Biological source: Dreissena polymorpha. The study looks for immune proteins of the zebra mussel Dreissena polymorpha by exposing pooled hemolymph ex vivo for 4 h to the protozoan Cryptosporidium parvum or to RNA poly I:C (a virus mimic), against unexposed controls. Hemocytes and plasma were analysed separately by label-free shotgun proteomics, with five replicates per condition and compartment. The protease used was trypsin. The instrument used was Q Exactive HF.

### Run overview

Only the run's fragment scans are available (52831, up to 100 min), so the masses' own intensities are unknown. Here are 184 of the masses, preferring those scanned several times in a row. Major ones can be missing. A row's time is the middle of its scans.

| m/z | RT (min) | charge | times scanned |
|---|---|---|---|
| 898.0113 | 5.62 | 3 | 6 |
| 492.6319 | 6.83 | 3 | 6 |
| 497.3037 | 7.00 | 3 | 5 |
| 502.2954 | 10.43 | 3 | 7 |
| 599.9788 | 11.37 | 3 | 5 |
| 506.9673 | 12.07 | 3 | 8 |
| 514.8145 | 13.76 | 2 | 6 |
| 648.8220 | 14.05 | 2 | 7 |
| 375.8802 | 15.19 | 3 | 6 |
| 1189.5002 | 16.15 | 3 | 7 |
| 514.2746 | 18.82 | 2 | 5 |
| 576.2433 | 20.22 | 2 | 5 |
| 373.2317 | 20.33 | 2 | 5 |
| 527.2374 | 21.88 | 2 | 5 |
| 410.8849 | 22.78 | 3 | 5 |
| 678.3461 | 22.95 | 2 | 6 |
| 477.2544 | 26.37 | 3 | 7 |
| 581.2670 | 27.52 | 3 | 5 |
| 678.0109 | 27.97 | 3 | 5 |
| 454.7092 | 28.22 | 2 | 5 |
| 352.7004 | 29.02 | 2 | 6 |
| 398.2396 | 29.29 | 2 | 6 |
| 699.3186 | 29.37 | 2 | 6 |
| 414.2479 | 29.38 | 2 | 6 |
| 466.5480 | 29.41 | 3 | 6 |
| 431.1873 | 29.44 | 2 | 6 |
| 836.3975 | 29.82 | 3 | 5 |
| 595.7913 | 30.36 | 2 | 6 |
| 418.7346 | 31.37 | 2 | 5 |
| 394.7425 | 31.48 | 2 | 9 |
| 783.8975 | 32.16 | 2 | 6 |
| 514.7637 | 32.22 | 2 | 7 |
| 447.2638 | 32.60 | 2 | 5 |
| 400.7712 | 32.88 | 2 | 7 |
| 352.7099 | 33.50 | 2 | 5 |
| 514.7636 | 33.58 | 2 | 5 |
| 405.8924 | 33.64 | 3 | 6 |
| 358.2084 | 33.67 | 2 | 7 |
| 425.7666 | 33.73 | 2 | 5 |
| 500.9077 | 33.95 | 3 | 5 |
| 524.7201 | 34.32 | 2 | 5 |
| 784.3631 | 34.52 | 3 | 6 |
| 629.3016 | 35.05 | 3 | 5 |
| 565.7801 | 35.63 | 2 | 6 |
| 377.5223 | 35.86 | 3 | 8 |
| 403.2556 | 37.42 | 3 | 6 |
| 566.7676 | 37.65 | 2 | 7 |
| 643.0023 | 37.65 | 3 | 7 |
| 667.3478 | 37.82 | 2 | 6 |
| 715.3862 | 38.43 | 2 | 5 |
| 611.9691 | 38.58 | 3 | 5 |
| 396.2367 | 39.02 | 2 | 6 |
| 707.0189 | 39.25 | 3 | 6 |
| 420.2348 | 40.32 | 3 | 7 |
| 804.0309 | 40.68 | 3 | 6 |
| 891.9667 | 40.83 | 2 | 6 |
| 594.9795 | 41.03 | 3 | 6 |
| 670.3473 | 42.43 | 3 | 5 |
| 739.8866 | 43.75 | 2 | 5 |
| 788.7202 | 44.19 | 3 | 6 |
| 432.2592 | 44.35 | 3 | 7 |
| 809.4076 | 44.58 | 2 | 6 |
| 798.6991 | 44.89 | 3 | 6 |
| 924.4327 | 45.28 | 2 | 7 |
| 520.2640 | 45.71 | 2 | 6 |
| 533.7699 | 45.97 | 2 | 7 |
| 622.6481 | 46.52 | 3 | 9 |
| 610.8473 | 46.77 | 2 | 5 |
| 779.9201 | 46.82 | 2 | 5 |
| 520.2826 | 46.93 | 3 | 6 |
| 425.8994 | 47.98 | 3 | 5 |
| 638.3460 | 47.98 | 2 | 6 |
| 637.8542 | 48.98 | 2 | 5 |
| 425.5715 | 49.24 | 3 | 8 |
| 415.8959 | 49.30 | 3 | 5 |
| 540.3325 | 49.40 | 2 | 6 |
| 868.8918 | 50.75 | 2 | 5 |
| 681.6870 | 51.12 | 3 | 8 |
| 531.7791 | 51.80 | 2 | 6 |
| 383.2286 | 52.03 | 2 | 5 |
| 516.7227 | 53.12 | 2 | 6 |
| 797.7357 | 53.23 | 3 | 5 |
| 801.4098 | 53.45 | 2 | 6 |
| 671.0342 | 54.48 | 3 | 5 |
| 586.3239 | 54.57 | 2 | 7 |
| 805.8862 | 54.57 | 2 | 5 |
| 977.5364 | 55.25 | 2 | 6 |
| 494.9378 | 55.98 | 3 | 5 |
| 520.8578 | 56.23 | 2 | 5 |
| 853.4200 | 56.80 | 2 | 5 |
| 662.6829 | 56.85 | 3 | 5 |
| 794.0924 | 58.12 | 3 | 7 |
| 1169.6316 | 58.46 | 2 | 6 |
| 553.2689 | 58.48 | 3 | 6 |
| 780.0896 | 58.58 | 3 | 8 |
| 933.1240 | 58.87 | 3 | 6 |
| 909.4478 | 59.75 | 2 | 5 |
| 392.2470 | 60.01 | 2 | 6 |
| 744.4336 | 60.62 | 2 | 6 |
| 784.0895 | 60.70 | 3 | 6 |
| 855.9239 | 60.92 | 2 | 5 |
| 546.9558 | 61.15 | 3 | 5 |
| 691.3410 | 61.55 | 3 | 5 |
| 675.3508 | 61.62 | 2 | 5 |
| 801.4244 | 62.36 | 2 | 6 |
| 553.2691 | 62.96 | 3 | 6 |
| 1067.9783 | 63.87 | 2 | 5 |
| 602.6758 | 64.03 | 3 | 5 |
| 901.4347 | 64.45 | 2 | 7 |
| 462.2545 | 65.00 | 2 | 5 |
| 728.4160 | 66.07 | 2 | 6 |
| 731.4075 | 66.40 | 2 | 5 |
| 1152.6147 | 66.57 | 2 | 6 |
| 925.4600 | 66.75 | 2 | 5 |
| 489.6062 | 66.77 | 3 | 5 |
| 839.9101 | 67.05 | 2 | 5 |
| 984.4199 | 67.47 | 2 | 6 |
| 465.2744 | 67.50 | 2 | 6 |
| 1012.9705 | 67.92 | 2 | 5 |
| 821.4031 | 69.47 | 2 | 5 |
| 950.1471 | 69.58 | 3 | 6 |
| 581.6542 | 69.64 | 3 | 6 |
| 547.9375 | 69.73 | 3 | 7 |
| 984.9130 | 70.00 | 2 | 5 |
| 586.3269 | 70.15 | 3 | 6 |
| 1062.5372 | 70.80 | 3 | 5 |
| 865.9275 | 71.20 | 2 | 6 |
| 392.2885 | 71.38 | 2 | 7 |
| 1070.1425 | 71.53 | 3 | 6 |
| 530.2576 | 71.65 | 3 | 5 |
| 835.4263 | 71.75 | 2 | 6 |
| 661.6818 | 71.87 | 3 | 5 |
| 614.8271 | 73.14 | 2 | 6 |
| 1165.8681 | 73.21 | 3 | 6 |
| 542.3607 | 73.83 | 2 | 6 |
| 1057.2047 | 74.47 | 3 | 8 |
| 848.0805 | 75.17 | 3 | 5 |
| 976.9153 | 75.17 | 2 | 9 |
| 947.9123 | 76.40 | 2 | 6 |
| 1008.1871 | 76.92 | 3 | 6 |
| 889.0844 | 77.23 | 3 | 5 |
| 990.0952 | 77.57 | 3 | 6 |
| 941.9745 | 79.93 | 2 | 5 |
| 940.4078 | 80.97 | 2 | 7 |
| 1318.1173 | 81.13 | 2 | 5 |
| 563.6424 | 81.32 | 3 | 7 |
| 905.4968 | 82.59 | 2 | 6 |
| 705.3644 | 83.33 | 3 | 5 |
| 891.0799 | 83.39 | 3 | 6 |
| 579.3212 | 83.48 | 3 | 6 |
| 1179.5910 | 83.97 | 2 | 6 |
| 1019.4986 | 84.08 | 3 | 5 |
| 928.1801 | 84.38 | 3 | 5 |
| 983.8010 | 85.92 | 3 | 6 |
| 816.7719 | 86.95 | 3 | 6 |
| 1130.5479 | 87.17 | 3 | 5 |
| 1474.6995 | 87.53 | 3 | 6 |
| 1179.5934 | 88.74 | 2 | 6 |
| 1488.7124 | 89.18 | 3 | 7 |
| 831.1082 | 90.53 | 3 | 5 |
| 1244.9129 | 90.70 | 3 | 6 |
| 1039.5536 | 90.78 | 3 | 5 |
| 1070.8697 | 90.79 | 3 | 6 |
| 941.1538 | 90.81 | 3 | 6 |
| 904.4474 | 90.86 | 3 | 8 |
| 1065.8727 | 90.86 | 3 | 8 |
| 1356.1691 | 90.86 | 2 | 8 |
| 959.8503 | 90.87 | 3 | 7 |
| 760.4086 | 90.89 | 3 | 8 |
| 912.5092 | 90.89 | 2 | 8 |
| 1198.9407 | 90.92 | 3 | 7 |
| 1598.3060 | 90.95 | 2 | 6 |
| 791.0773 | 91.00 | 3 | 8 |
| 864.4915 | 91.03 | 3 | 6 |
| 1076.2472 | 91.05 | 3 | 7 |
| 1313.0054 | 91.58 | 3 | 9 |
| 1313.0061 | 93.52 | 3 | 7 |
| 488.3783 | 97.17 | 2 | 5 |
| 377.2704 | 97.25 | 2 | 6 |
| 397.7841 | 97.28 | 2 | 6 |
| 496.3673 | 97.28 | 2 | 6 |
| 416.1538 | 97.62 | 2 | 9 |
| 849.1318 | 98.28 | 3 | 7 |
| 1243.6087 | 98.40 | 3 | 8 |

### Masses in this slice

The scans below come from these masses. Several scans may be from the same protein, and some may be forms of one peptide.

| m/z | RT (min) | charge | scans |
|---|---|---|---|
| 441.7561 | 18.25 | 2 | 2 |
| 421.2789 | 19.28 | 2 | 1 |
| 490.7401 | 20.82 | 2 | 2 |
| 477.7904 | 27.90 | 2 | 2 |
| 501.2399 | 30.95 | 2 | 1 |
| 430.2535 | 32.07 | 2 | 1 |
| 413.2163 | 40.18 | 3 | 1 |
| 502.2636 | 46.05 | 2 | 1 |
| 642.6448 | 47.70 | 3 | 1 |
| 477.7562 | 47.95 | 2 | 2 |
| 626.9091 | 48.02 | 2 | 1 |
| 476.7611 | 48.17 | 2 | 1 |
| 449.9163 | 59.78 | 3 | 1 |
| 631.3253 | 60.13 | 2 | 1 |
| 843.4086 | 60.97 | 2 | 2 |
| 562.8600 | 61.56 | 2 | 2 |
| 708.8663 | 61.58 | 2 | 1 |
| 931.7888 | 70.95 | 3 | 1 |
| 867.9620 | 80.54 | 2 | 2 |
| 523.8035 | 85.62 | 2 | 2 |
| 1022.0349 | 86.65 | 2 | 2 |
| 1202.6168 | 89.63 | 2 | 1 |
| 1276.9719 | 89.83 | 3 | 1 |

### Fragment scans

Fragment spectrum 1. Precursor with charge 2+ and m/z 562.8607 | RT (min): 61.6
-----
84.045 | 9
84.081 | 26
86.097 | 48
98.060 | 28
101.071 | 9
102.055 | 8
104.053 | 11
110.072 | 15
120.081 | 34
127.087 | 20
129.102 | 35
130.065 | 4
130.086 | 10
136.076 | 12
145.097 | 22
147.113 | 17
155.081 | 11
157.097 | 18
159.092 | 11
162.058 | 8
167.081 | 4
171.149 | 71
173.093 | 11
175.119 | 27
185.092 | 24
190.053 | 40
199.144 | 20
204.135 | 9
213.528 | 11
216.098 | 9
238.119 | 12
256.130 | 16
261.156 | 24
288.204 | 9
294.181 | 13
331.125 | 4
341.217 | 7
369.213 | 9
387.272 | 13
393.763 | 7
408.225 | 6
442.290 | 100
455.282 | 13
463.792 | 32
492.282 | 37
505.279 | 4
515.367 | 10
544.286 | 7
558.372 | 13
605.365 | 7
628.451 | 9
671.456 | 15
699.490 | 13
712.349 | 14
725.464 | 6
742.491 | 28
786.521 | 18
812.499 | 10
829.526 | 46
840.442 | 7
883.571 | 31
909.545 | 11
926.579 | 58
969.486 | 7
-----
Peak identities: 175.12 (y1 +R); 288.20 (y2 +L); 387.27 (y3 +V); 558.37 (y4 +K[+43.0058]); 671.46 (y5 +L); 742.49 (y6 +A); 829.53 (y7 +S); 926.58 (y8 +P); 463.79 (y8++); 199.14 (b2 +VV); 725.46 (y6-NH3); 812.50 (y7-NH3); 909.55 (y8-NH3); 455.28 (y8-NH3++); 171.15 (a2); 238.12 (int PSA-H2O); 256.13 (int PSA); 369.21 (int PSAL); 86.10 (imm L/I)
Proposed sequence: VVPSALK[+43.0058]VLR [very likely, 90%]
Source protein: Large ribosomal subunit protein uL13 (DPMN_051088, A0A9D4CH97)

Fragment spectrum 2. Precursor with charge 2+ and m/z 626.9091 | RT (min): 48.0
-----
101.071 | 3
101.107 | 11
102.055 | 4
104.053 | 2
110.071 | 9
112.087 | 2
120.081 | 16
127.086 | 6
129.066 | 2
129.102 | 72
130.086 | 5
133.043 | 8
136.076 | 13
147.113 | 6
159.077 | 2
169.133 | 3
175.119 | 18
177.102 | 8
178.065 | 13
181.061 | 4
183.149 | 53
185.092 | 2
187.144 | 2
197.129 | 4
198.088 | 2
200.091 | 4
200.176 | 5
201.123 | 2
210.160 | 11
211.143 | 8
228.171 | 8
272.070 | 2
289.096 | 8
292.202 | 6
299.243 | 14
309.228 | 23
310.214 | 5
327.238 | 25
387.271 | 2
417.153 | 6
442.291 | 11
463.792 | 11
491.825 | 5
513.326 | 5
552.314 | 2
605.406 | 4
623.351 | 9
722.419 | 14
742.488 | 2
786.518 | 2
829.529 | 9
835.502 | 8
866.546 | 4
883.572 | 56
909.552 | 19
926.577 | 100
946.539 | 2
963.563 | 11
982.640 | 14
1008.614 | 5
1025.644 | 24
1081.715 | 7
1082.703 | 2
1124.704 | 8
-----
Against scan 1, the neutral mass is about 128.10 Da heavier. Recurring here: scan 1's y1, y3, y6, y7, y8 and y8++. Moved by the same mass: scan 1's b2 to 327.24 (b3 here).
Peak identities: 175.12 (y1 +R); 387.27 (y3 +VL); 742.49 (y6 +ALK[+43.0058]); 829.53 (y7 +S); 926.58 (y8 +P); 463.79 (y8++); 1025.64 (y9 +V); 513.33 (y9++); 1124.70 (y10 +V); 228.17 (b2 +KV); 327.24 (b3 +V); 866.55 (b8); 909.55 (y8-NH3); 1008.61 (y9-NH3); 210.16 (b2-H2O); 211.14 (b2-NH3); 309.23 (b3-H2O); 310.21 (b3-NH3); 101.11 (a1); 200.18 (a2); 299.24 (a3); 159.08 (int SA); 169.13 (int VP-CO); 185.09 (int PS); 197.13 (int VP); 112.09 (imm R-NH3)
Proposed sequence: KVVPSALK[+43.0058]VLR [likely, 80%]
Source protein: Large ribosomal subunit protein uL13 (DPMN_051088, A0A9D4CH97), if the peptide is right

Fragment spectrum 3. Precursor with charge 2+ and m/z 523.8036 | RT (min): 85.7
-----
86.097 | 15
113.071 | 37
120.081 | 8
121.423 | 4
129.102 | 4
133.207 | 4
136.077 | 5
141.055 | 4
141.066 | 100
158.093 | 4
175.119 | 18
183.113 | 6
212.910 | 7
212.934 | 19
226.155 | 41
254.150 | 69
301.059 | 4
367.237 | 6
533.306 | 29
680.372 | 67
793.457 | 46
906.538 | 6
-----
Peak identities: 175.12 (y1 +R); 533.31 (y5); 680.37 (y6 +F); 793.46 (y7 +L); 906.54 (y8 +I); 141.07 (b1 +[+43.0058]-P); 254.15 (b2 +I); 367.24 (b3 +L); 158.09 (y1-NH3); 113.07 (a1); 226.16 (a2); 86.10 (imm L/I); 120.08 (imm F)
Proposed sequence: [+43.0058]-PILFSTVAR [very likely, 85%]
Source protein: Vesicle-associated membrane protein 7 (DPMN_108454, A0A9D4QL02)

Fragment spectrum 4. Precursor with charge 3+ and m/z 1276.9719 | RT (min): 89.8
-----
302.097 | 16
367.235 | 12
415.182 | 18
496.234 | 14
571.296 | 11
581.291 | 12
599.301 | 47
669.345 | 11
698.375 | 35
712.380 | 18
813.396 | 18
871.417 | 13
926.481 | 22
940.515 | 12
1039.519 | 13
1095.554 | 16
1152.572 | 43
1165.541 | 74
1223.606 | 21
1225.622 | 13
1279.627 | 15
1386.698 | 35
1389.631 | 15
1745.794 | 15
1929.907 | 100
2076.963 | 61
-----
Peak identities: 669.35 (y5); 1095.55 (y9); 1223.61 (y11 +AG); 1386.70 (y12 +Y); 1745.79 (y15 +PMM); 1929.91 (y17 +PS); 2076.96 (y18 +F); 599.30 (b6); 712.38 (b7 +I); 940.52 (b9 +LD); 1152.57 (b11 +PD); 581.29 (b6-H2O); 302.10 (int DEG); 415.18 (int LDEG)
Proposed sequence: AILDEGILDPDTTVLAIFPSPMMYAGPTEVQWHAK isolated at M+2 [very likely, 90%]
Source protein: Uncharacterized protein (DPMN_027140, A0A9D4LU75)

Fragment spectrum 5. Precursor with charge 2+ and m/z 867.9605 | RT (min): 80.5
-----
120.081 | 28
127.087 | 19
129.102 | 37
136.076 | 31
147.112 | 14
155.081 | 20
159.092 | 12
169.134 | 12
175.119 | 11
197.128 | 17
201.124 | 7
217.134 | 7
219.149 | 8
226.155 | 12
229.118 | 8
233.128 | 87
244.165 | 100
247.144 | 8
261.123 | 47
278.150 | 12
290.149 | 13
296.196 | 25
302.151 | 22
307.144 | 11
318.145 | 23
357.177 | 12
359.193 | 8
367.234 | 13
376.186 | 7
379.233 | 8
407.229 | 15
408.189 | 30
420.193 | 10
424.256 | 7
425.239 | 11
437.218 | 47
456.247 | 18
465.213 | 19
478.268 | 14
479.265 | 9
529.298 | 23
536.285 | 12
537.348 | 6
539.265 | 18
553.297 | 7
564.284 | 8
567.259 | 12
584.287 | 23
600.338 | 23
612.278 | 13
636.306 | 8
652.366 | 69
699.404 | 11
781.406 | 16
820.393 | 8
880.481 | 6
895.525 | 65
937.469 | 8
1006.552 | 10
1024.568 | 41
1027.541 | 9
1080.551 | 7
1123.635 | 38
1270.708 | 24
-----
Peak identities: 147.11 (y1 +K); 244.17 (y2 +P); 359.19 (y3 +D); 529.30 (y5 +GL); 600.34 (y6 +A); 699.40 (y7 +V); 895.53 (y9 +PV); 1024.57 (y10 +E); 1123.64 (y11 +V); 1270.71 (y12 +F); 302.15 (b3 +FGP); 465.21 (b4 +Y); 612.28 (b5 +F); 129.10 (y1-H2O); 226.16 (y2-H2O); 1006.55 (y10-H2O); 437.22 (a4); 584.29 (a5); 296.20 (int PVV); 318.15 (int GPY); 357.18 (int AGLD); 367.23 (int PVVA); 376.19 (int FVE); 408.19 (int PYF); 424.26 (int PVVAG); 425.24 (int VEPV); 636.31 (int PYFVE); 120.08 (imm F); 136.08 (imm Y)
Proposed sequence: FGPYFVEPVVAGLDPK [near certain, 99%]
Source protein: Proteasome subunit beta (DPMN_057576, A0A9D4HEI1)

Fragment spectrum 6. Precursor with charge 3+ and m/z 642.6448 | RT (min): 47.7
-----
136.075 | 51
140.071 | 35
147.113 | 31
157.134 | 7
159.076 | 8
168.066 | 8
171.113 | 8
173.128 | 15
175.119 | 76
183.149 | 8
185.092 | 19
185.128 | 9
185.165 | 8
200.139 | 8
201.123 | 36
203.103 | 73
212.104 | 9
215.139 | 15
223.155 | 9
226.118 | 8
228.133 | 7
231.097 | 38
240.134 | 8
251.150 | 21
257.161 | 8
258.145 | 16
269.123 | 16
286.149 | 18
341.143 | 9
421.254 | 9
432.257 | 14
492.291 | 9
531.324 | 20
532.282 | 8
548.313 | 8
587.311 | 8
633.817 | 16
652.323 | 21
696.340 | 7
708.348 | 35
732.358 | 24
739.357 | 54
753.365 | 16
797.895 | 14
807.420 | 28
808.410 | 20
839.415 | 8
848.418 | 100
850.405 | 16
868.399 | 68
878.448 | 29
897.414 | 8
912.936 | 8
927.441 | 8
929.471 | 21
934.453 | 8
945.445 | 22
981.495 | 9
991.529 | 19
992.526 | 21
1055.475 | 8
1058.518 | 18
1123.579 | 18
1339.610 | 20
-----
Peak identities: 175.12 (y1 +R); 421.25 (y3 +FV); 492.29 (y4 +A); 652.32 (y5 +C[+57.0215]); 739.36 (y6 +S); 868.40 (y7 +E); 981.50 (y8 +I); 1339.61 (y11 +PC[+57.0215]T); 797.90 (y13++ +VR); 848.42 (y14++ +T); 912.94 (y15++ +E); 231.10 (b2 +TE); 587.31 (b5 +TVR); 945.45 (b8 +PC[+57.0215]T); 1058.52 (b9 +I); 257.16 (y2-NH3); 839.42 (y14-H2O++); 927.44 (b8-H2O); 203.10 (a2); 173.13 (int TV-CO); 201.12 (int TV); 215.14 (int TI)
Proposed sequence: TETVRPC[+57.0215]TIESC[+57.0215]AFVR [near certain, 99%]
Source protein: carnitine O-palmitoyltransferase (DPMN_049566, A0A9D4CFY1)
Likely also present: VKFSPDGAMLAVC[+57.0215]TGSKR (3+, m/z 642.00): 548.31 (y5); 708.35 (y6); 878.45 (y8); 991.53 (y9)

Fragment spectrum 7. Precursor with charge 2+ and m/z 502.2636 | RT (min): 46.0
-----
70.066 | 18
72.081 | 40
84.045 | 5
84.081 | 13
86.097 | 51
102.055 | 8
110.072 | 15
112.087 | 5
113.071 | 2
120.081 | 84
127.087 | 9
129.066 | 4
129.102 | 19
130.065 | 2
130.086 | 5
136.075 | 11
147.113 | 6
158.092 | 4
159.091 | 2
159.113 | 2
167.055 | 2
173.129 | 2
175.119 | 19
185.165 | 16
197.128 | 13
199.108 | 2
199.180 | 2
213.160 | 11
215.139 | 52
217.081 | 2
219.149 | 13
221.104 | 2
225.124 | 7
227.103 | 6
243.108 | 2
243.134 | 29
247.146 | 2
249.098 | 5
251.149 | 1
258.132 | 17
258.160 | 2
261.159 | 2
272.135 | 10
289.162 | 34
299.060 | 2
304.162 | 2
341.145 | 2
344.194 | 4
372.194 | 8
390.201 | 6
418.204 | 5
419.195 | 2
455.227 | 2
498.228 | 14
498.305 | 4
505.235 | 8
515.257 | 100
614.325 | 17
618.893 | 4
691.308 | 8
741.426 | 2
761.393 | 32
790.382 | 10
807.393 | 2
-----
Peak identities: 175.12 (y1 +R); 289.16 (y2 +N); 418.20 (y3 +E); 515.26 (y4 +P); 258.13 (y4++); 614.33 (y5 +V); 761.39 (y6 +F); 243.13 (b2 +EL); 390.20 (b3 +F); 158.09 (y1-NH3); 272.14 (y2-NH3); 498.23 (y4-NH3); 225.12 (b2-H2O); 372.19 (b3-H2O); 102.06 (a1); 215.14 (a2); 197.13 (int VP); 199.11 (int PE-CO); 219.15 (int FV-CO); 227.10 (int PE); 247.15 (int FV); 261.16 (int LF); 341.15 (int PEN); 344.19 (int FVP); 70.07 (imm P); 72.08 (imm V); 84.05 (imm E-H2O); 86.10 (imm L/I); 112.09 (imm R-NH3); 120.08 (imm F)
Proposed sequence: ELFVPENR [near certain, 99%]
Source protein: Uncharacterized protein (DPMN_027140, A0A9D4LU75)

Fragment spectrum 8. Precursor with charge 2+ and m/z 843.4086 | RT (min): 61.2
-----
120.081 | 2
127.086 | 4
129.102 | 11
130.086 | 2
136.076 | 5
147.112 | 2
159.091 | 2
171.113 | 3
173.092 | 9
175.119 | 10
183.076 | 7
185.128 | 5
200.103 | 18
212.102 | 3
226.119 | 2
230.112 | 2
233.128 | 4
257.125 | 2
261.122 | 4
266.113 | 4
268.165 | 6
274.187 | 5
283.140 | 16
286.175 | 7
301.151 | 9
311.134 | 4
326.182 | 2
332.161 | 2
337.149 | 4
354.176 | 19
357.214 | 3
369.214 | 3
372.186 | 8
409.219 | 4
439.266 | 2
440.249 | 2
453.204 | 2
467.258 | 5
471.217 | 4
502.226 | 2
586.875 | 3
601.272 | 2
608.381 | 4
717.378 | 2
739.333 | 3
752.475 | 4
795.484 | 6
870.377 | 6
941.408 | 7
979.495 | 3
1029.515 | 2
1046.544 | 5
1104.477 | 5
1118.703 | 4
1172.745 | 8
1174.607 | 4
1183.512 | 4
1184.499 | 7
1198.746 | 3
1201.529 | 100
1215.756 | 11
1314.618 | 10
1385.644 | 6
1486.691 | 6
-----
Peak identities: 175.12 (y1 +R); 409.22 (y3 +FS); 739.33 (y6 +NSE); 870.38 (y7 +M); 941.41 (y8 +A); 471.22 (y8++); 1104.48 (y9 +Y); 1201.53 (y10 +P); 601.27 (y10++); 1314.62 (y11 +L); 1385.64 (y12 +A); 1486.69 (y13 +T); 200.10 (b2 +AQ); 301.15 (b3 +T); 372.19 (b4 +A); 1183.51 (y10-H2O); 1184.50 (y10-NH3); 183.08 (b2-NH3); 283.14 (b3-H2O); 354.18 (b4-H2O); 467.26 (b5-H2O); 173.09 (int TA); 185.13 (int AL); 212.10 (int QT-H2O); 230.11 (int QT); 233.13 (int PY-CO); 261.12 (int PY); 268.17 (int TAL-H2O); 286.18 (int TAL); 332.16 (int PYA); 120.08 (imm F); 136.08 (imm Y)
Proposed sequence: AQTALPYAMNSEFSR [very likely, 90%]
Source protein: Vesicle-associated membrane protein 7 (DPMN_108454, A0A9D4QL02)

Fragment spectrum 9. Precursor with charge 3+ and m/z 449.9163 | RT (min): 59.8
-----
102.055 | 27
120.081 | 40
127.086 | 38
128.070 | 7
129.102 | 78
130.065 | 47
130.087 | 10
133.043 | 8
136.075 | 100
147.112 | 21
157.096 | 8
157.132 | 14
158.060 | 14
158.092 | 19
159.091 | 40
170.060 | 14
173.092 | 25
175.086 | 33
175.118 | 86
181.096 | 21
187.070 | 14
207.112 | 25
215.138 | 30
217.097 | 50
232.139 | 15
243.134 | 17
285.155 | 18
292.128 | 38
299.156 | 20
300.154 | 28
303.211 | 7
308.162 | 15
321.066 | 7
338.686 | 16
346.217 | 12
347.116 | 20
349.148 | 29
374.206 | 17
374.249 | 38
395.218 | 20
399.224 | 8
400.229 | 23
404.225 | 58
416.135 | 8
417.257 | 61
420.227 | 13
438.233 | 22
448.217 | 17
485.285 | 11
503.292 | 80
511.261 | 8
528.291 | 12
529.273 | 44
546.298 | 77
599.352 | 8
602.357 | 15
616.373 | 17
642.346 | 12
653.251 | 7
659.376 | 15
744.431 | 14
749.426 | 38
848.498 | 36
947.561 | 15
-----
Peak identities: 175.12 (y1 +R); 346.22 (y2 +K[+43.0058]); 417.26 (y3 +A); 546.30 (y4 +E); 659.38 (y5 +L); 292.13 (b2 +YQ); 349.15 (b3 +G); 448.22 (b4 +V); 158.09 (y1-NH3); 400.23 (y3-NH3); 528.29 (y4-H2O); 529.27 (y4-NH3); 642.35 (y5-NH3); 285.16 (int QGV); 102.06 (imm E); 136.08 (imm Y)
Proposed sequence: YQGVIGALEAK[+43.0058]R [very likely, 90%]
Source protein: Large ribosomal subunit protein uL13 (DPMN_051088, A0A9D4CH97)

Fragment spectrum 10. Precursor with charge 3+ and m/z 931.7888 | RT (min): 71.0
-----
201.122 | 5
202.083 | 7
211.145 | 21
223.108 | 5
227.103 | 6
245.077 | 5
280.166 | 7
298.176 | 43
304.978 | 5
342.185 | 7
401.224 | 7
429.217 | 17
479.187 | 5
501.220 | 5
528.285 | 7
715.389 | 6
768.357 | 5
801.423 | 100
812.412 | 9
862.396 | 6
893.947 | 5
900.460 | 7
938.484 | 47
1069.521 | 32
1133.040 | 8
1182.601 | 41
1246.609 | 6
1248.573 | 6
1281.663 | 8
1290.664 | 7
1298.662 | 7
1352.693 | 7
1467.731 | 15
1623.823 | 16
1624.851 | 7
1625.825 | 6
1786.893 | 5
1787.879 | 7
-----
Peak identities: 801.42 (y8); 938.48 (y9 +H); 1069.52 (y10 +M); 1182.60 (y11 +L); 1281.66 (y12 +V); 1352.69 (y13 +A); 1467.73 (y14 +D); 1623.82 (y16 +GV); 812.41 (y16++); 1786.89 (y17 +Y); 893.95 (y17++); 1133.04 (y21++); 298.18 (b3 +SPI); 429.22 (b4 +M); 528.29 (b5 +V); 280.17 (b3-H2O); 401.22 (a4); 202.08 (int NS); 211.15 (int PI); 342.19 (int PIM); 479.19 (int NSNY)
Proposed sequence: SPIMVNSNYYGVDAVLMHPTTNAAAR isolated at M+1 [very likely, 90%]
Source protein: carnitine O-palmitoyltransferase (DPMN_049566, A0A9D4CFY1)

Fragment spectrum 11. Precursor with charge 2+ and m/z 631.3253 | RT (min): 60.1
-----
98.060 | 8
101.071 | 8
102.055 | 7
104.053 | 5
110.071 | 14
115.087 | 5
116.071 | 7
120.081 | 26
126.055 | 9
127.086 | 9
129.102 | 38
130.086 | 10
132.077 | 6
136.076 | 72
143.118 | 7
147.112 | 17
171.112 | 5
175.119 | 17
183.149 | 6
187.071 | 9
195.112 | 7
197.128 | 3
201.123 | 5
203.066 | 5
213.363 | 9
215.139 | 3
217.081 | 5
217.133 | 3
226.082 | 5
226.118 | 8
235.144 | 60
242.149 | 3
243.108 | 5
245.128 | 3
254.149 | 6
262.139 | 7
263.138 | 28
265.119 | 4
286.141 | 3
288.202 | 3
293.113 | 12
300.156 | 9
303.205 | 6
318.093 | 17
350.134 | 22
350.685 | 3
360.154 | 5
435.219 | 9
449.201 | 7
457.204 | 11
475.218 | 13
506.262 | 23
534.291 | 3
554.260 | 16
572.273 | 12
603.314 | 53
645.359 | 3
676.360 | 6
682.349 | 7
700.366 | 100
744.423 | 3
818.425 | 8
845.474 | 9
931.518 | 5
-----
Peak identities: 147.11 (y1 +K); 262.14 (y2 +D); 506.26 (y4 +PF); 603.31 (y5 +P); 700.37 (y6 +P); 350.69 (y6++); 263.14 (b2 +VY); 449.20 (b4 +EG); 129.10 (y1-H2O); 130.09 (y1-NH3); 682.35 (y6-H2O); 245.13 (b2-H2O); 235.14 (a2); 143.12 (int GI-CO); 171.11 (int GI); 187.07 (int EG); 195.11 (int PP); 265.12 (int YE-CO); 293.11 (int YE); 300.16 (int EGI); 350.13 (int YEG); 360.15 (int PFD); 457.20 (int PPFD); 554.26 (int PPPFD); 102.06 (imm E); 120.08 (imm F); 136.08 (imm Y)
Proposed sequence: VYEGIPPPFDK [near certain, 99%]
Source protein: Large ribosomal subunit protein uL13 (DPMN_051088, A0A9D4CH97)

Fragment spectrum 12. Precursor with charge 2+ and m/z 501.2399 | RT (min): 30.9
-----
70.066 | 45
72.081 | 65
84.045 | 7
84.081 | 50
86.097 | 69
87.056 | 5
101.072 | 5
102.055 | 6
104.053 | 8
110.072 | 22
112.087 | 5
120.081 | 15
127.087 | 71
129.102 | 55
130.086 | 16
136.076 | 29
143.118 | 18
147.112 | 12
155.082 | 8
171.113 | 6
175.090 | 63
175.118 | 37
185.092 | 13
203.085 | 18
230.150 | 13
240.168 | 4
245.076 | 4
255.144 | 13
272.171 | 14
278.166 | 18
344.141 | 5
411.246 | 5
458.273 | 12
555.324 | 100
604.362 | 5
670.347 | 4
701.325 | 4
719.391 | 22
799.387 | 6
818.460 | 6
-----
Peak identities: 175.12 (y1 +R); 272.17 (y2 +P); 458.27 (y4 +SV); 555.32 (y5 +P); 278.17 (y5++); 670.35 (y6 +D); 799.39 (y7 +E); 203.09 (b2 +AM); 255.14 (y2-NH3); 175.09 (a2); 185.09 (int PS); 245.08 (int ED); 70.07 (imm P); 72.08 (imm V); 84.05 (imm E-H2O); 102.06 (imm E); 104.05 (imm M); 112.09 (imm R-NH3)
Proposed sequence: AMEDPSVPR [near certain, 99%]
Source protein: carnitine O-palmitoyltransferase (DPMN_049566, A0A9D4CFY1)

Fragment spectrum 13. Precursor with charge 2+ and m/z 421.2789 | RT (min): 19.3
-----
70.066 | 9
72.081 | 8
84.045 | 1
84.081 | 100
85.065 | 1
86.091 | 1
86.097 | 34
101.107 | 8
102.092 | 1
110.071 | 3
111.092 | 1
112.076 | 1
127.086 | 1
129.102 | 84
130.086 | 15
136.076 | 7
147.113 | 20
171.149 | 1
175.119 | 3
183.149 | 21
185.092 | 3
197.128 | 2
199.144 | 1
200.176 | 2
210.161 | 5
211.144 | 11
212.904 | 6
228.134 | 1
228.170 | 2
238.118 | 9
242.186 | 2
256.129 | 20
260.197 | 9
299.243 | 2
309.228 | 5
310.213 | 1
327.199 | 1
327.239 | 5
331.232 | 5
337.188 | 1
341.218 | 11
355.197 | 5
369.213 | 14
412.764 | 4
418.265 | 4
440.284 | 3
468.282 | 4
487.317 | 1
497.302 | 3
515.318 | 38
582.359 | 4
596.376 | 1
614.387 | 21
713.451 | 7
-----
Peak identities: 147.11 (y1 +K); 260.20 (y2 +L); 331.23 (y3 +A); 418.27 (y4 +S); 515.32 (y5 +P); 614.39 (y6 +V); 713.45 (y7 +V); 228.17 (b2 +KV); 327.24 (b3 +V); 582.36 (b6 +PSA); 129.10 (y1-H2O); 130.09 (y1-NH3); 242.19 (y2-H2O); 497.30 (y5-H2O); 596.38 (y6-H2O); 210.16 (b2-H2O); 211.14 (b2-NH3); 309.23 (b3-H2O); 310.21 (b3-NH3); 101.11 (a1); 200.18 (a2); 299.24 (a3); 412.76 (p-NH3++); 171.15 (int VV-CO); 185.09 (int PS); 197.13 (int VP); 199.14 (int VV); 238.12 (int PSA-H2O); 256.13 (int PSA); 355.20 (int VPSA); 369.21 (int PSAL); 70.07 (imm P); 72.08 (imm V); 84.08 (imm K-NH3); 86.10 (imm L/I)
Proposed sequence: KVVPSALK [near certain, 99%]
Source protein: Large ribosomal subunit protein uL13 (DPMN_051088, A0A9D4CH97)

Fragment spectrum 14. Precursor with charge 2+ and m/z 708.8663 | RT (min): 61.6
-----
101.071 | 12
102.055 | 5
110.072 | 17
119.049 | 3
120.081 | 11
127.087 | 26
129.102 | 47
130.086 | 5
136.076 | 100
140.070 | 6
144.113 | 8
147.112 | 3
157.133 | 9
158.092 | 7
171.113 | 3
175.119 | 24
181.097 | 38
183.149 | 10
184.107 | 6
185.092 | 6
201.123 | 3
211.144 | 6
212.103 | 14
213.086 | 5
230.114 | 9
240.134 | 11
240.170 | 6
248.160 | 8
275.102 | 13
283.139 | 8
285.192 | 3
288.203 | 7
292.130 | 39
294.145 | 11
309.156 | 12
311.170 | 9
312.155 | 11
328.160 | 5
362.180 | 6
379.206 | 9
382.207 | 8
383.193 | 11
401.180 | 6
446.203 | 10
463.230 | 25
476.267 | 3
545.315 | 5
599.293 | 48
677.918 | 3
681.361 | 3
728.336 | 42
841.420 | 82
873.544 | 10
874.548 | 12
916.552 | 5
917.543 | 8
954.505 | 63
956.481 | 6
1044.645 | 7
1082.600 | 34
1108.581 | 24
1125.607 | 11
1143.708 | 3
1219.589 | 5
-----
Peak identities: 175.12 (y1 +R); 379.21 (y3 +GF); 599.29 (y5 +GY); 728.34 (y6 +E); 841.42 (y7 +I); 954.51 (y8 +I); 1125.61 (y9 +K[+43.0058]); 292.13 (b2 +YQ); 463.23 (b3 +K[+43.0058]); 158.09 (y1-NH3); 362.18 (y3-NH3); 1108.58 (y9-NH3); 275.10 (b2-NH3); 446.20 (b3-NH3); 285.19 (int K[+43.0058]I); 101.07 (imm Q); 102.06 (imm E); 120.08 (imm F); 136.08 (imm Y)
Proposed sequence: YQK[+43.0058]IIEGYGFR [very likely, 90%]
Source protein: Large ribosomal subunit protein uL13 (DPMN_051088, A0A9D4CH97)

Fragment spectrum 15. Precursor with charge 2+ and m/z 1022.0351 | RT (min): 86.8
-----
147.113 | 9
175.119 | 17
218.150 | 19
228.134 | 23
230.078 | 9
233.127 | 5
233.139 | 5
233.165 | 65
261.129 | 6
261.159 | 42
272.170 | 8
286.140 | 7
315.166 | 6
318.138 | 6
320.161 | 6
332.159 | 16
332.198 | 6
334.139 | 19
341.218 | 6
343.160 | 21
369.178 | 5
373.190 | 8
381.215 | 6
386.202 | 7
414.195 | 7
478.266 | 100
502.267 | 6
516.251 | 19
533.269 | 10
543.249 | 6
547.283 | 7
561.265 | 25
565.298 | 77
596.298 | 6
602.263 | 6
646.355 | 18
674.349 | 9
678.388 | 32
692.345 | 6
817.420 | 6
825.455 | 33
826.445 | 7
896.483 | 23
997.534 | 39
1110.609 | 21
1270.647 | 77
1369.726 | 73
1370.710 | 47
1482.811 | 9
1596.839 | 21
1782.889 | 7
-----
Peak identities: 147.11 (y1 +K); 218.15 (y2 +A); 381.22 (y3 +Y); 478.27 (y4 +P); 565.30 (y5 +S); 678.39 (y6 +I); 825.46 (y7 +F); 896.48 (y8 +A); 997.53 (y9 +T); 1110.61 (y10 +I); 1270.65 (y11 +C[+57.0215]); 1369.73 (y12 +V); 1482.81 (y13 +I); 1596.84 (y15 +GG); 1782.89 (y17 +AD); 261.16 (b2 +LF); 332.20 (b3 +A); 561.27 (b6 +DGG); 674.35 (b7 +I); 547.28 (y5-H2O); 543.25 (b6-H2O); 233.17 (a2); 533.27 (a6); 646.36 (a7); 228.13 (int GGI); 230.08 (int DGG); 320.16 (int TAF); 332.16 (int PYA); 334.14 (int FAD); 343.16 (int DGGI); 373.19 (int IVC[+57.0215])
Proposed sequence: LFADGGIVC[+57.0215]ITAFISPYAK [near certain, 99%]
Source protein: Uncharacterized protein (DPMN_027140, A0A9D4LU75)

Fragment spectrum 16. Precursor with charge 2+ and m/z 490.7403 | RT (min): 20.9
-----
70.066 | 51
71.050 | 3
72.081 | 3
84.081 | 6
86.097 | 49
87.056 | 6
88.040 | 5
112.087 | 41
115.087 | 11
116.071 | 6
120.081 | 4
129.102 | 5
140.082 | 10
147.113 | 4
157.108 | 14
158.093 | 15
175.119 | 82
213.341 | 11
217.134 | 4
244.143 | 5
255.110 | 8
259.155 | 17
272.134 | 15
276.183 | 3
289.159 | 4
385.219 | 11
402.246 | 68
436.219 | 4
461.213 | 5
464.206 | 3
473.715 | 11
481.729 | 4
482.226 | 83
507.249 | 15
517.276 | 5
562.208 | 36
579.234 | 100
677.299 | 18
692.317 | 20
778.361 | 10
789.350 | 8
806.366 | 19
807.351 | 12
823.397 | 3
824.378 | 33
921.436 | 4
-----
Peak identities: 175.12 (y1 +R); 289.16 (y2 +N); 402.25 (y3 +L); 517.28 (y4 +D); 677.30 (y5 +C[+57.0215]); 824.38 (y6 +F); 464.21 (b3 +RFC[+57.0215]); 579.23 (b4 +D); 692.32 (b5 +L); 806.37 (b6 +N); 157.11 (y1-H2O); 158.09 (y1-NH3); 272.13 (y2-NH3); 385.22 (y3-NH3); 807.35 (y6-NH3); 562.21 (b4-NH3); 789.35 (b6-NH3); 276.18 (a2); 436.22 (a3); 778.36 (a6); 481.73 (p-H2O++); 482.23 (p-NH3++); 86.10 (imm L/I); 87.06 (imm N); 88.04 (imm D); 112.09 (imm R-NH3); 120.08 (imm F)
Proposed sequence: RFC[+57.0215]DLNR [near certain, 99%]
Source protein: Large ribosomal subunit protein uL13 (DPMN_051088, A0A9D4CH97)

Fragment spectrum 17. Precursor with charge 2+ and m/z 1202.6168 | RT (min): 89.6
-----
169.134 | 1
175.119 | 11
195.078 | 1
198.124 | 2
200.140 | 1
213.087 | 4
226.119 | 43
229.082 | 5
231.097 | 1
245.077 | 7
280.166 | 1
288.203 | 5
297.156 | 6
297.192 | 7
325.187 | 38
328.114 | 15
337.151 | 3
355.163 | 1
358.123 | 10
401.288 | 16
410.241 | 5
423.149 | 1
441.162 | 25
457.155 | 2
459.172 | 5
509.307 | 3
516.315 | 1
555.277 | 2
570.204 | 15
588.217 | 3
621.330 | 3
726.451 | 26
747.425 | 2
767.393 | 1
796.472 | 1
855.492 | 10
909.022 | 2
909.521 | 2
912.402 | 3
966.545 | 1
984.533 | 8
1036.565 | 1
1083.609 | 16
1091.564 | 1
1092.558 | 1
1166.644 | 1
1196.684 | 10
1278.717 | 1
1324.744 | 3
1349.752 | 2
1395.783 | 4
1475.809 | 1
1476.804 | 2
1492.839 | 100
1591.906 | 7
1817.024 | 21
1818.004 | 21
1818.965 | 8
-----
Peak identities: 175.12 (y1 +R); 288.20 (y2 +I); 401.29 (y3 +L); 516.32 (y4 +D); 726.45 (y6 +PL); 855.49 (y7 +E); 984.53 (y8 +E); 1083.61 (y9 +V); 1196.68 (y10 +I); 1324.74 (y11 +Q); 1395.78 (y12 +A); 1492.84 (y13 +P); 1591.91 (y14 +V); 1817.02 (y16 +PQ); 909.02 (y16++); 229.08 (b2 +[+42.0106]-AD); 358.12 (b3 +E); 459.17 (b4 +T); 588.22 (b5 +E); 912.40 (b8 +PQV); 1475.81 (y13-NH3); 441.16 (b4-H2O); 570.20 (b5-H2O); 198.12 (int PQ-CO); 213.09 (int ET-H2O); 226.12 (int PQ); 231.10 (int ET); 245.08 (int DE); 297.16 (int PAQ); 325.19 (int PQV); 337.15 (int EPQ-H2O); 355.16 (int EPQ); 410.24 (int PAQI); 509.31 (int PAQIV); 909.52 (y16++ isotope); 1476.80 (y13-NH3 isotope)
Proposed sequence: [+42.0106]-ADETEPQVPAQIVEEPLDLIR [near certain, 99%]
Source protein: U6 snRNA-associated Sm-like protein LSm3 (LSM3, A0A9D4MQL5)

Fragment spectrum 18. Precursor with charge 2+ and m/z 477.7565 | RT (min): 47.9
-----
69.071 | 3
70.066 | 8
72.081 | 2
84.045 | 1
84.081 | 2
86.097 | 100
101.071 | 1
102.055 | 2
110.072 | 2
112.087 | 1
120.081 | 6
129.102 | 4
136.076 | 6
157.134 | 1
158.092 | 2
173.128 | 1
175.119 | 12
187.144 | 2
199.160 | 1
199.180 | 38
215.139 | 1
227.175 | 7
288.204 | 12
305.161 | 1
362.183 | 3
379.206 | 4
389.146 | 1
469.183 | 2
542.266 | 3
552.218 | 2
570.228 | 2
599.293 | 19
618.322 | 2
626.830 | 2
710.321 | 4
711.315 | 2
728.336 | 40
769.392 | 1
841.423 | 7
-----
Relative to scan 14, this peptide measures about 462.22 Da lighter. Shared peaks include that scan's y1, y3, y5, y6 and y7.
Peak identities: 175.12 (y1 +R); 379.21 (y3 +GF); 542.27 (y4 +Y); 599.29 (y5 +G); 728.34 (y6 +E); 841.42 (y7 +I); 227.18 (b2 +II); 158.09 (y1-NH3); 305.16 (y2-NH3); 362.18 (y3-NH3); 710.32 (y6-H2O); 711.32 (y6-NH3); 199.18 (a2); 84.05 (imm E-H2O); 86.10 (imm L/I); 102.06 (imm E); 112.09 (imm R-NH3); 120.08 (imm F); 136.08 (imm Y)
Proposed sequence: IIEGYGFR [near certain, 99%]
Source protein: Large ribosomal subunit protein uL13 (DPMN_051088, A0A9D4CH97)

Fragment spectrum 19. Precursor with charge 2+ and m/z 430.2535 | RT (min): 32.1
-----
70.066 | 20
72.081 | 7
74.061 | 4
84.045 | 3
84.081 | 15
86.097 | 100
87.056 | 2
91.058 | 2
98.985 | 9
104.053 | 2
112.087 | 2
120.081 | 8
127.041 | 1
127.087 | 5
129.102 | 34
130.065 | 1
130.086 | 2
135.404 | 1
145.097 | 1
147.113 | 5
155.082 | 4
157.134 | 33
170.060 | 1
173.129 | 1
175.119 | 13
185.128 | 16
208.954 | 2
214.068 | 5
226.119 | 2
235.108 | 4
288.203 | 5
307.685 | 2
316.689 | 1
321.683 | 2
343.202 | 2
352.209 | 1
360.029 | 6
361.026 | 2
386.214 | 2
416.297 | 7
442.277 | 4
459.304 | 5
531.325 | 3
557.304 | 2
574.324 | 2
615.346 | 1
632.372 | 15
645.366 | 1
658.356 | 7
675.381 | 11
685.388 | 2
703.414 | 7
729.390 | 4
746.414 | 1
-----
Peak identities: no ion series assigned
Proposed sequence: not identified

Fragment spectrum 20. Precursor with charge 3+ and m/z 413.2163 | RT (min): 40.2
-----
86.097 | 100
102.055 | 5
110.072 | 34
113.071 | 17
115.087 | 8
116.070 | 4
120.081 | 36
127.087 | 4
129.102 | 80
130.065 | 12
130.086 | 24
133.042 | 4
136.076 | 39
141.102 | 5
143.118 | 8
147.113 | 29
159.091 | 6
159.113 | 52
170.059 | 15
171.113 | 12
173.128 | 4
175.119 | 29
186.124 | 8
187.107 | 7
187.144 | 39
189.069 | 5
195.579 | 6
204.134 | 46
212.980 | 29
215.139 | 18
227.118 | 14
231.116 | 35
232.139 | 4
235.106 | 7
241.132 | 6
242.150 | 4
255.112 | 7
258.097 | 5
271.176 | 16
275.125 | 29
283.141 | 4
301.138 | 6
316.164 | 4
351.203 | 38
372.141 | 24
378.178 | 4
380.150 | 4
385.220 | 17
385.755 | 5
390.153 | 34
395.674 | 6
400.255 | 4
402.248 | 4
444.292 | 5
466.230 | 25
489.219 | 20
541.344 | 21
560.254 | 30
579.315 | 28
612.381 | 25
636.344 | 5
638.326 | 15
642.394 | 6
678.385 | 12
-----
Peak identities: 147.11 (y1 +K); 204.13 (y2 +G); 351.20 (y3 +F); 466.23 (y4 +D); 579.32 (y5 +L); 678.39 (y6 +V); 275.13 (b2 +HH); 390.15 (b3 +D); 195.58 (b3++); 489.22 (b4 +V); 560.25 (b5 +A); 129.10 (y1-H2O); 130.09 (y1-NH3); 186.12 (y2-H2O); 187.11 (y2-NH3); 372.14 (b3-H2O); 143.12 (int VA-CO); 171.11 (int VA); 86.10 (imm L/I); 110.07 (imm H); 120.08 (imm F)
Proposed sequence: HHDVAVLDFGK [near certain, 99%]
Source protein: Peptidase S1 domain-containing protein (DPMN_149688, A0A9D4FGA7)

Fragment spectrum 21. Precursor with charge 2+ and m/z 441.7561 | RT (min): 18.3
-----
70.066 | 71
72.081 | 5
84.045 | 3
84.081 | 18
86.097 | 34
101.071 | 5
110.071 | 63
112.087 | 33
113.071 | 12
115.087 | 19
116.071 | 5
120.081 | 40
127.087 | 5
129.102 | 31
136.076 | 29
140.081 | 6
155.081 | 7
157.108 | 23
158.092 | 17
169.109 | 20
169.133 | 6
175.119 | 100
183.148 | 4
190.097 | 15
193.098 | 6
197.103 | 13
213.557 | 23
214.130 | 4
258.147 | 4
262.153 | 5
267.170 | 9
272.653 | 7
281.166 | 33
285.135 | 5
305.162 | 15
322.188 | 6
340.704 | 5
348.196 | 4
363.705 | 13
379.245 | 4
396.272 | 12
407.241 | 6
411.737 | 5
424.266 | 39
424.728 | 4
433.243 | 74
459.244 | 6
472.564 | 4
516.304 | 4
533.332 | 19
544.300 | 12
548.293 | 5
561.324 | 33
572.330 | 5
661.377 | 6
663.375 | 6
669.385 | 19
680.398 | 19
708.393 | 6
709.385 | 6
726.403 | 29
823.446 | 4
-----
Peak identities: 175.12 (y1 +R); 322.19 (y2 +F); 459.24 (y3 +H); 572.33 (y4 +L); 669.39 (y5 +P); 726.40 (y6 +G); 363.71 (y6++); 214.13 (b2 +RG); 424.27 (b4 +PL); 561.32 (b5 +H); 281.17 (b5++); 708.39 (b6 +F); 157.11 (y1-H2O); 158.09 (y1-NH3); 305.16 (y2-NH3); 197.10 (b2-NH3); 407.24 (b4-NH3); 544.30 (b5-NH3); 272.65 (b5-NH3++); 396.27 (a4); 533.33 (a5); 680.40 (a6); 433.24 (p-NH3++); 127.09 (int GP-CO); 155.08 (int GP); 285.14 (int HF); 70.07 (imm P); 86.10 (imm L/I); 110.07 (imm H); 112.09 (imm R-NH3); 120.08 (imm F)
Proposed sequence: RGPLHFR [near certain, 99%]
Source protein: Large ribosomal subunit protein uL13 (DPMN_051088, A0A9D4CH97)

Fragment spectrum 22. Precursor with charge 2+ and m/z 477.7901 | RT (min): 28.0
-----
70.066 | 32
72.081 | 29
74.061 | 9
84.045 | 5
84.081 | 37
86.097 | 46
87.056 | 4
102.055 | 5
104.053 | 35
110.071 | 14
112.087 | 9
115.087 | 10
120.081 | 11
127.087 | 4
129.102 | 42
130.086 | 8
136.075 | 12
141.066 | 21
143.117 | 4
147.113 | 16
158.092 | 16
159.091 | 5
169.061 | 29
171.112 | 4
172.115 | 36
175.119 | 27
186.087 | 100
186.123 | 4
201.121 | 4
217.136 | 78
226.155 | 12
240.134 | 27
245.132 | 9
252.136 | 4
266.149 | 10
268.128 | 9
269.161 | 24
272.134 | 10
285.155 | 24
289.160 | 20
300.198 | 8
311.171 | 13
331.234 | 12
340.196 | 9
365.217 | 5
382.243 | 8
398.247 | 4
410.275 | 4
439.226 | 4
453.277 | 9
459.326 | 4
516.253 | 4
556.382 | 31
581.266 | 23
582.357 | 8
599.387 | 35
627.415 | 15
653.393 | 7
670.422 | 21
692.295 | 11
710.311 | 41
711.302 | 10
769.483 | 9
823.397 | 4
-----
Peak identities: 147.11 (y1 +K); 331.23 (y3 +IA); 599.39 (y5 +PK[+43.0058]); 300.20 (y5++); 670.42 (y6 +A); 769.48 (y7 +V); 186.09 (b2 +AN); 285.16 (b3 +V); 129.10 (y1-H2O); 130.09 (y1-NH3); 201.12 (y2-NH3); 582.36 (y5-NH3); 653.39 (y6-NH3); 169.06 (b2-NH3); 268.13 (b3-NH3); 158.09 (a2); 340.20 (int APK[+43.0058]); 382.24 (int PK[+43.0058]I); 70.07 (imm P); 72.08 (imm V); 84.08 (imm K-NH3); 86.10 (imm L/I); 87.06 (imm N)
Proposed sequence: ANVAPK[+43.0058]IAK [very likely, 90%]
Source protein: Large ribosomal subunit protein uL13 (DPMN_051088, A0A9D4CH97)

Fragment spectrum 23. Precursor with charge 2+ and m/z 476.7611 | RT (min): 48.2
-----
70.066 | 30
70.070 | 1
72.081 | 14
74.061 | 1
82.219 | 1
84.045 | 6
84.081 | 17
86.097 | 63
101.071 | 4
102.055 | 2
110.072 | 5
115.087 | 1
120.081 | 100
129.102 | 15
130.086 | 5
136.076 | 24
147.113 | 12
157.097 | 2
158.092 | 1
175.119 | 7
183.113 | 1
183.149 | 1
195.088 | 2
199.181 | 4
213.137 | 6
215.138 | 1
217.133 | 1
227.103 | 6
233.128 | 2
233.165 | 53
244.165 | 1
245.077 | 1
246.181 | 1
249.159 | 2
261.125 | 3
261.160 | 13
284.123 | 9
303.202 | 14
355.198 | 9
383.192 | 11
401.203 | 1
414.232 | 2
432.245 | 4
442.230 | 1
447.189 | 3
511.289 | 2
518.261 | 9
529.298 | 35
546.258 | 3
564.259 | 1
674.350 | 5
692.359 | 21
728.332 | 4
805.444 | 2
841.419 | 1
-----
Peak identities: 147.11 (y1 +K); 246.18 (y2 +V); 303.20 (y3 +G); 432.25 (y4 +E); 529.30 (y5 +P); 692.36 (y6 +Y); 805.44 (y7 +L); 261.16 (b2 +FL); 129.10 (y1-H2O); 130.09 (y1-NH3); 414.23 (y4-H2O); 511.29 (y5-H2O); 674.35 (y6-H2O); 233.17 (a2); 157.10 (int GV); 227.10 (int PE); 233.13 (int YP-CO); 261.13 (int YP); 284.12 (int PEG); 383.19 (int PEGV); 447.19 (int YPEG); 70.07 (imm P); 72.08 (imm V); 84.05 (imm E-H2O); 84.08 (imm K-NH3); 86.10 (imm L/I); 102.06 (imm E); 120.08 (imm F); 136.08 (imm Y)
Proposed sequence: FLYPEGVK [near certain, 99%]
Source protein: formyltetrahydrofolate dehydrogenase (DPMN_000340, A0A9D4RPE9)

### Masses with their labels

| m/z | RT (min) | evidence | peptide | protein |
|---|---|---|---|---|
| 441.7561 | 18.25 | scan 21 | RGPLHFR | Large ribosomal subunit protein uL13 (A0A9D4CH97) |
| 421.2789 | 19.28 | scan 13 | KVVPSALK | Large ribosomal subunit protein uL13 (A0A9D4CH97) |
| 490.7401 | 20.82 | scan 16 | RFC[+57.0215]DLNR | Large ribosomal subunit protein uL13 (A0A9D4CH97) |
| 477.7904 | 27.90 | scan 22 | ANVAPK[+43.0058]IAK | Large ribosomal subunit protein uL13 (A0A9D4CH97) |
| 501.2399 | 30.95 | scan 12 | AMEDPSVPR | carnitine O-palmitoyltransferase (A0A9D4CFY1) |
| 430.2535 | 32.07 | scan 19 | no label | - |
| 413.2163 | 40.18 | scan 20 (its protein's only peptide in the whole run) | HHDVAVLDFGK | Peptidase S1 domain-containing protein (A0A9D4FGA7) (rests on one peptide) |
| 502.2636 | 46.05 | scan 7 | ELFVPENR | Uncharacterized protein (A0A9D4LU75) |
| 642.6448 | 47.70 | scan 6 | TETVRPC[+57.0215]TIESC[+57.0215]AFVR | carnitine O-palmitoyltransferase (A0A9D4CFY1) |
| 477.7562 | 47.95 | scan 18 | IIEGYGFR | Large ribosomal subunit protein uL13 (A0A9D4CH97) |
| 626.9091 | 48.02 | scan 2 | KVVPSALK[+43.0058]VLR (uncertain) | Large ribosomal subunit protein uL13 (A0A9D4CH97), if the peptide is right |
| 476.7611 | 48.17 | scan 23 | FLYPEGVK | formyltetrahydrofolate dehydrogenase (A0A9D4RPE9) |
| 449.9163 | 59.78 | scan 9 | YQGVIGALEAK[+43.0058]R | Large ribosomal subunit protein uL13 (A0A9D4CH97) |
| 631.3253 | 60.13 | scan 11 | VYEGIPPPFDK | Large ribosomal subunit protein uL13 (A0A9D4CH97) |
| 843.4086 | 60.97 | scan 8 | AQTALPYAMNSEFSR | Vesicle-associated membrane protein 7 (A0A9D4QL02) |
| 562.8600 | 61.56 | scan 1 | VVPSALK[+43.0058]VLR | Large ribosomal subunit protein uL13 (A0A9D4CH97) |
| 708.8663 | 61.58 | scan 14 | YQK[+43.0058]IIEGYGFR | Large ribosomal subunit protein uL13 (A0A9D4CH97) |
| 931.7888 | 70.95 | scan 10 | SPIMVNSNYYGVDAVLMHPTTNAAAR isolated at M+1 | carnitine O-palmitoyltransferase (A0A9D4CFY1) |
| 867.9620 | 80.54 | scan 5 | FGPYFVEPVVAGLDPK | Proteasome subunit beta (A0A9D4HEI1) |
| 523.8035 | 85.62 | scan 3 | [+43.0058]-PILFSTVAR | Vesicle-associated membrane protein 7 (A0A9D4QL02) |
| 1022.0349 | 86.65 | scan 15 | LFADGGIVC[+57.0215]ITAFISPYAK | Uncharacterized protein (A0A9D4LU75) |
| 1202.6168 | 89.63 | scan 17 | [+42.0106]-ADETEPQVPAQIVEEPLDLIR | LSM3 |
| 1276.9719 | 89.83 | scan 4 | AILDEGILDPDTTVLAIFPSPMMYAGPTEVQWHAK isolated at M+2 | Uncharacterized protein (A0A9D4LU75) |

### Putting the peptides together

- Scans 1, 9, 11, 13, 14, 16, 18, 21 and 22: 9 peptides of Large ribosomal subunit protein uL13 (DPMN_051088, A0A9D4CH97). These scans cover residues 69-75, 105-115, 119-129, 135-141, 150-161 and 184-203 of its 203 residues. Scan 2 may belong here too.
- Scans 3 and 8: 2 peptides of Vesicle-associated membrane protein 7 (DPMN_108454, A0A9D4QL02). These scans cover residues 2-10 and 94-108 of its 223 residues.
- Scans 4, 7 and 15: 3 peptides of Uncharacterized protein (DPMN_027140, A0A9D4LU75). These scans cover residues 102-120, 219-226 and 457-491 of its 607 residues.
- Scans 6, 10 and 12: 3 peptides of carnitine O-palmitoyltransferase (DPMN_049566, A0A9D4CFY1). These scans cover residues 95-120 and 448-472 of its 614 residues.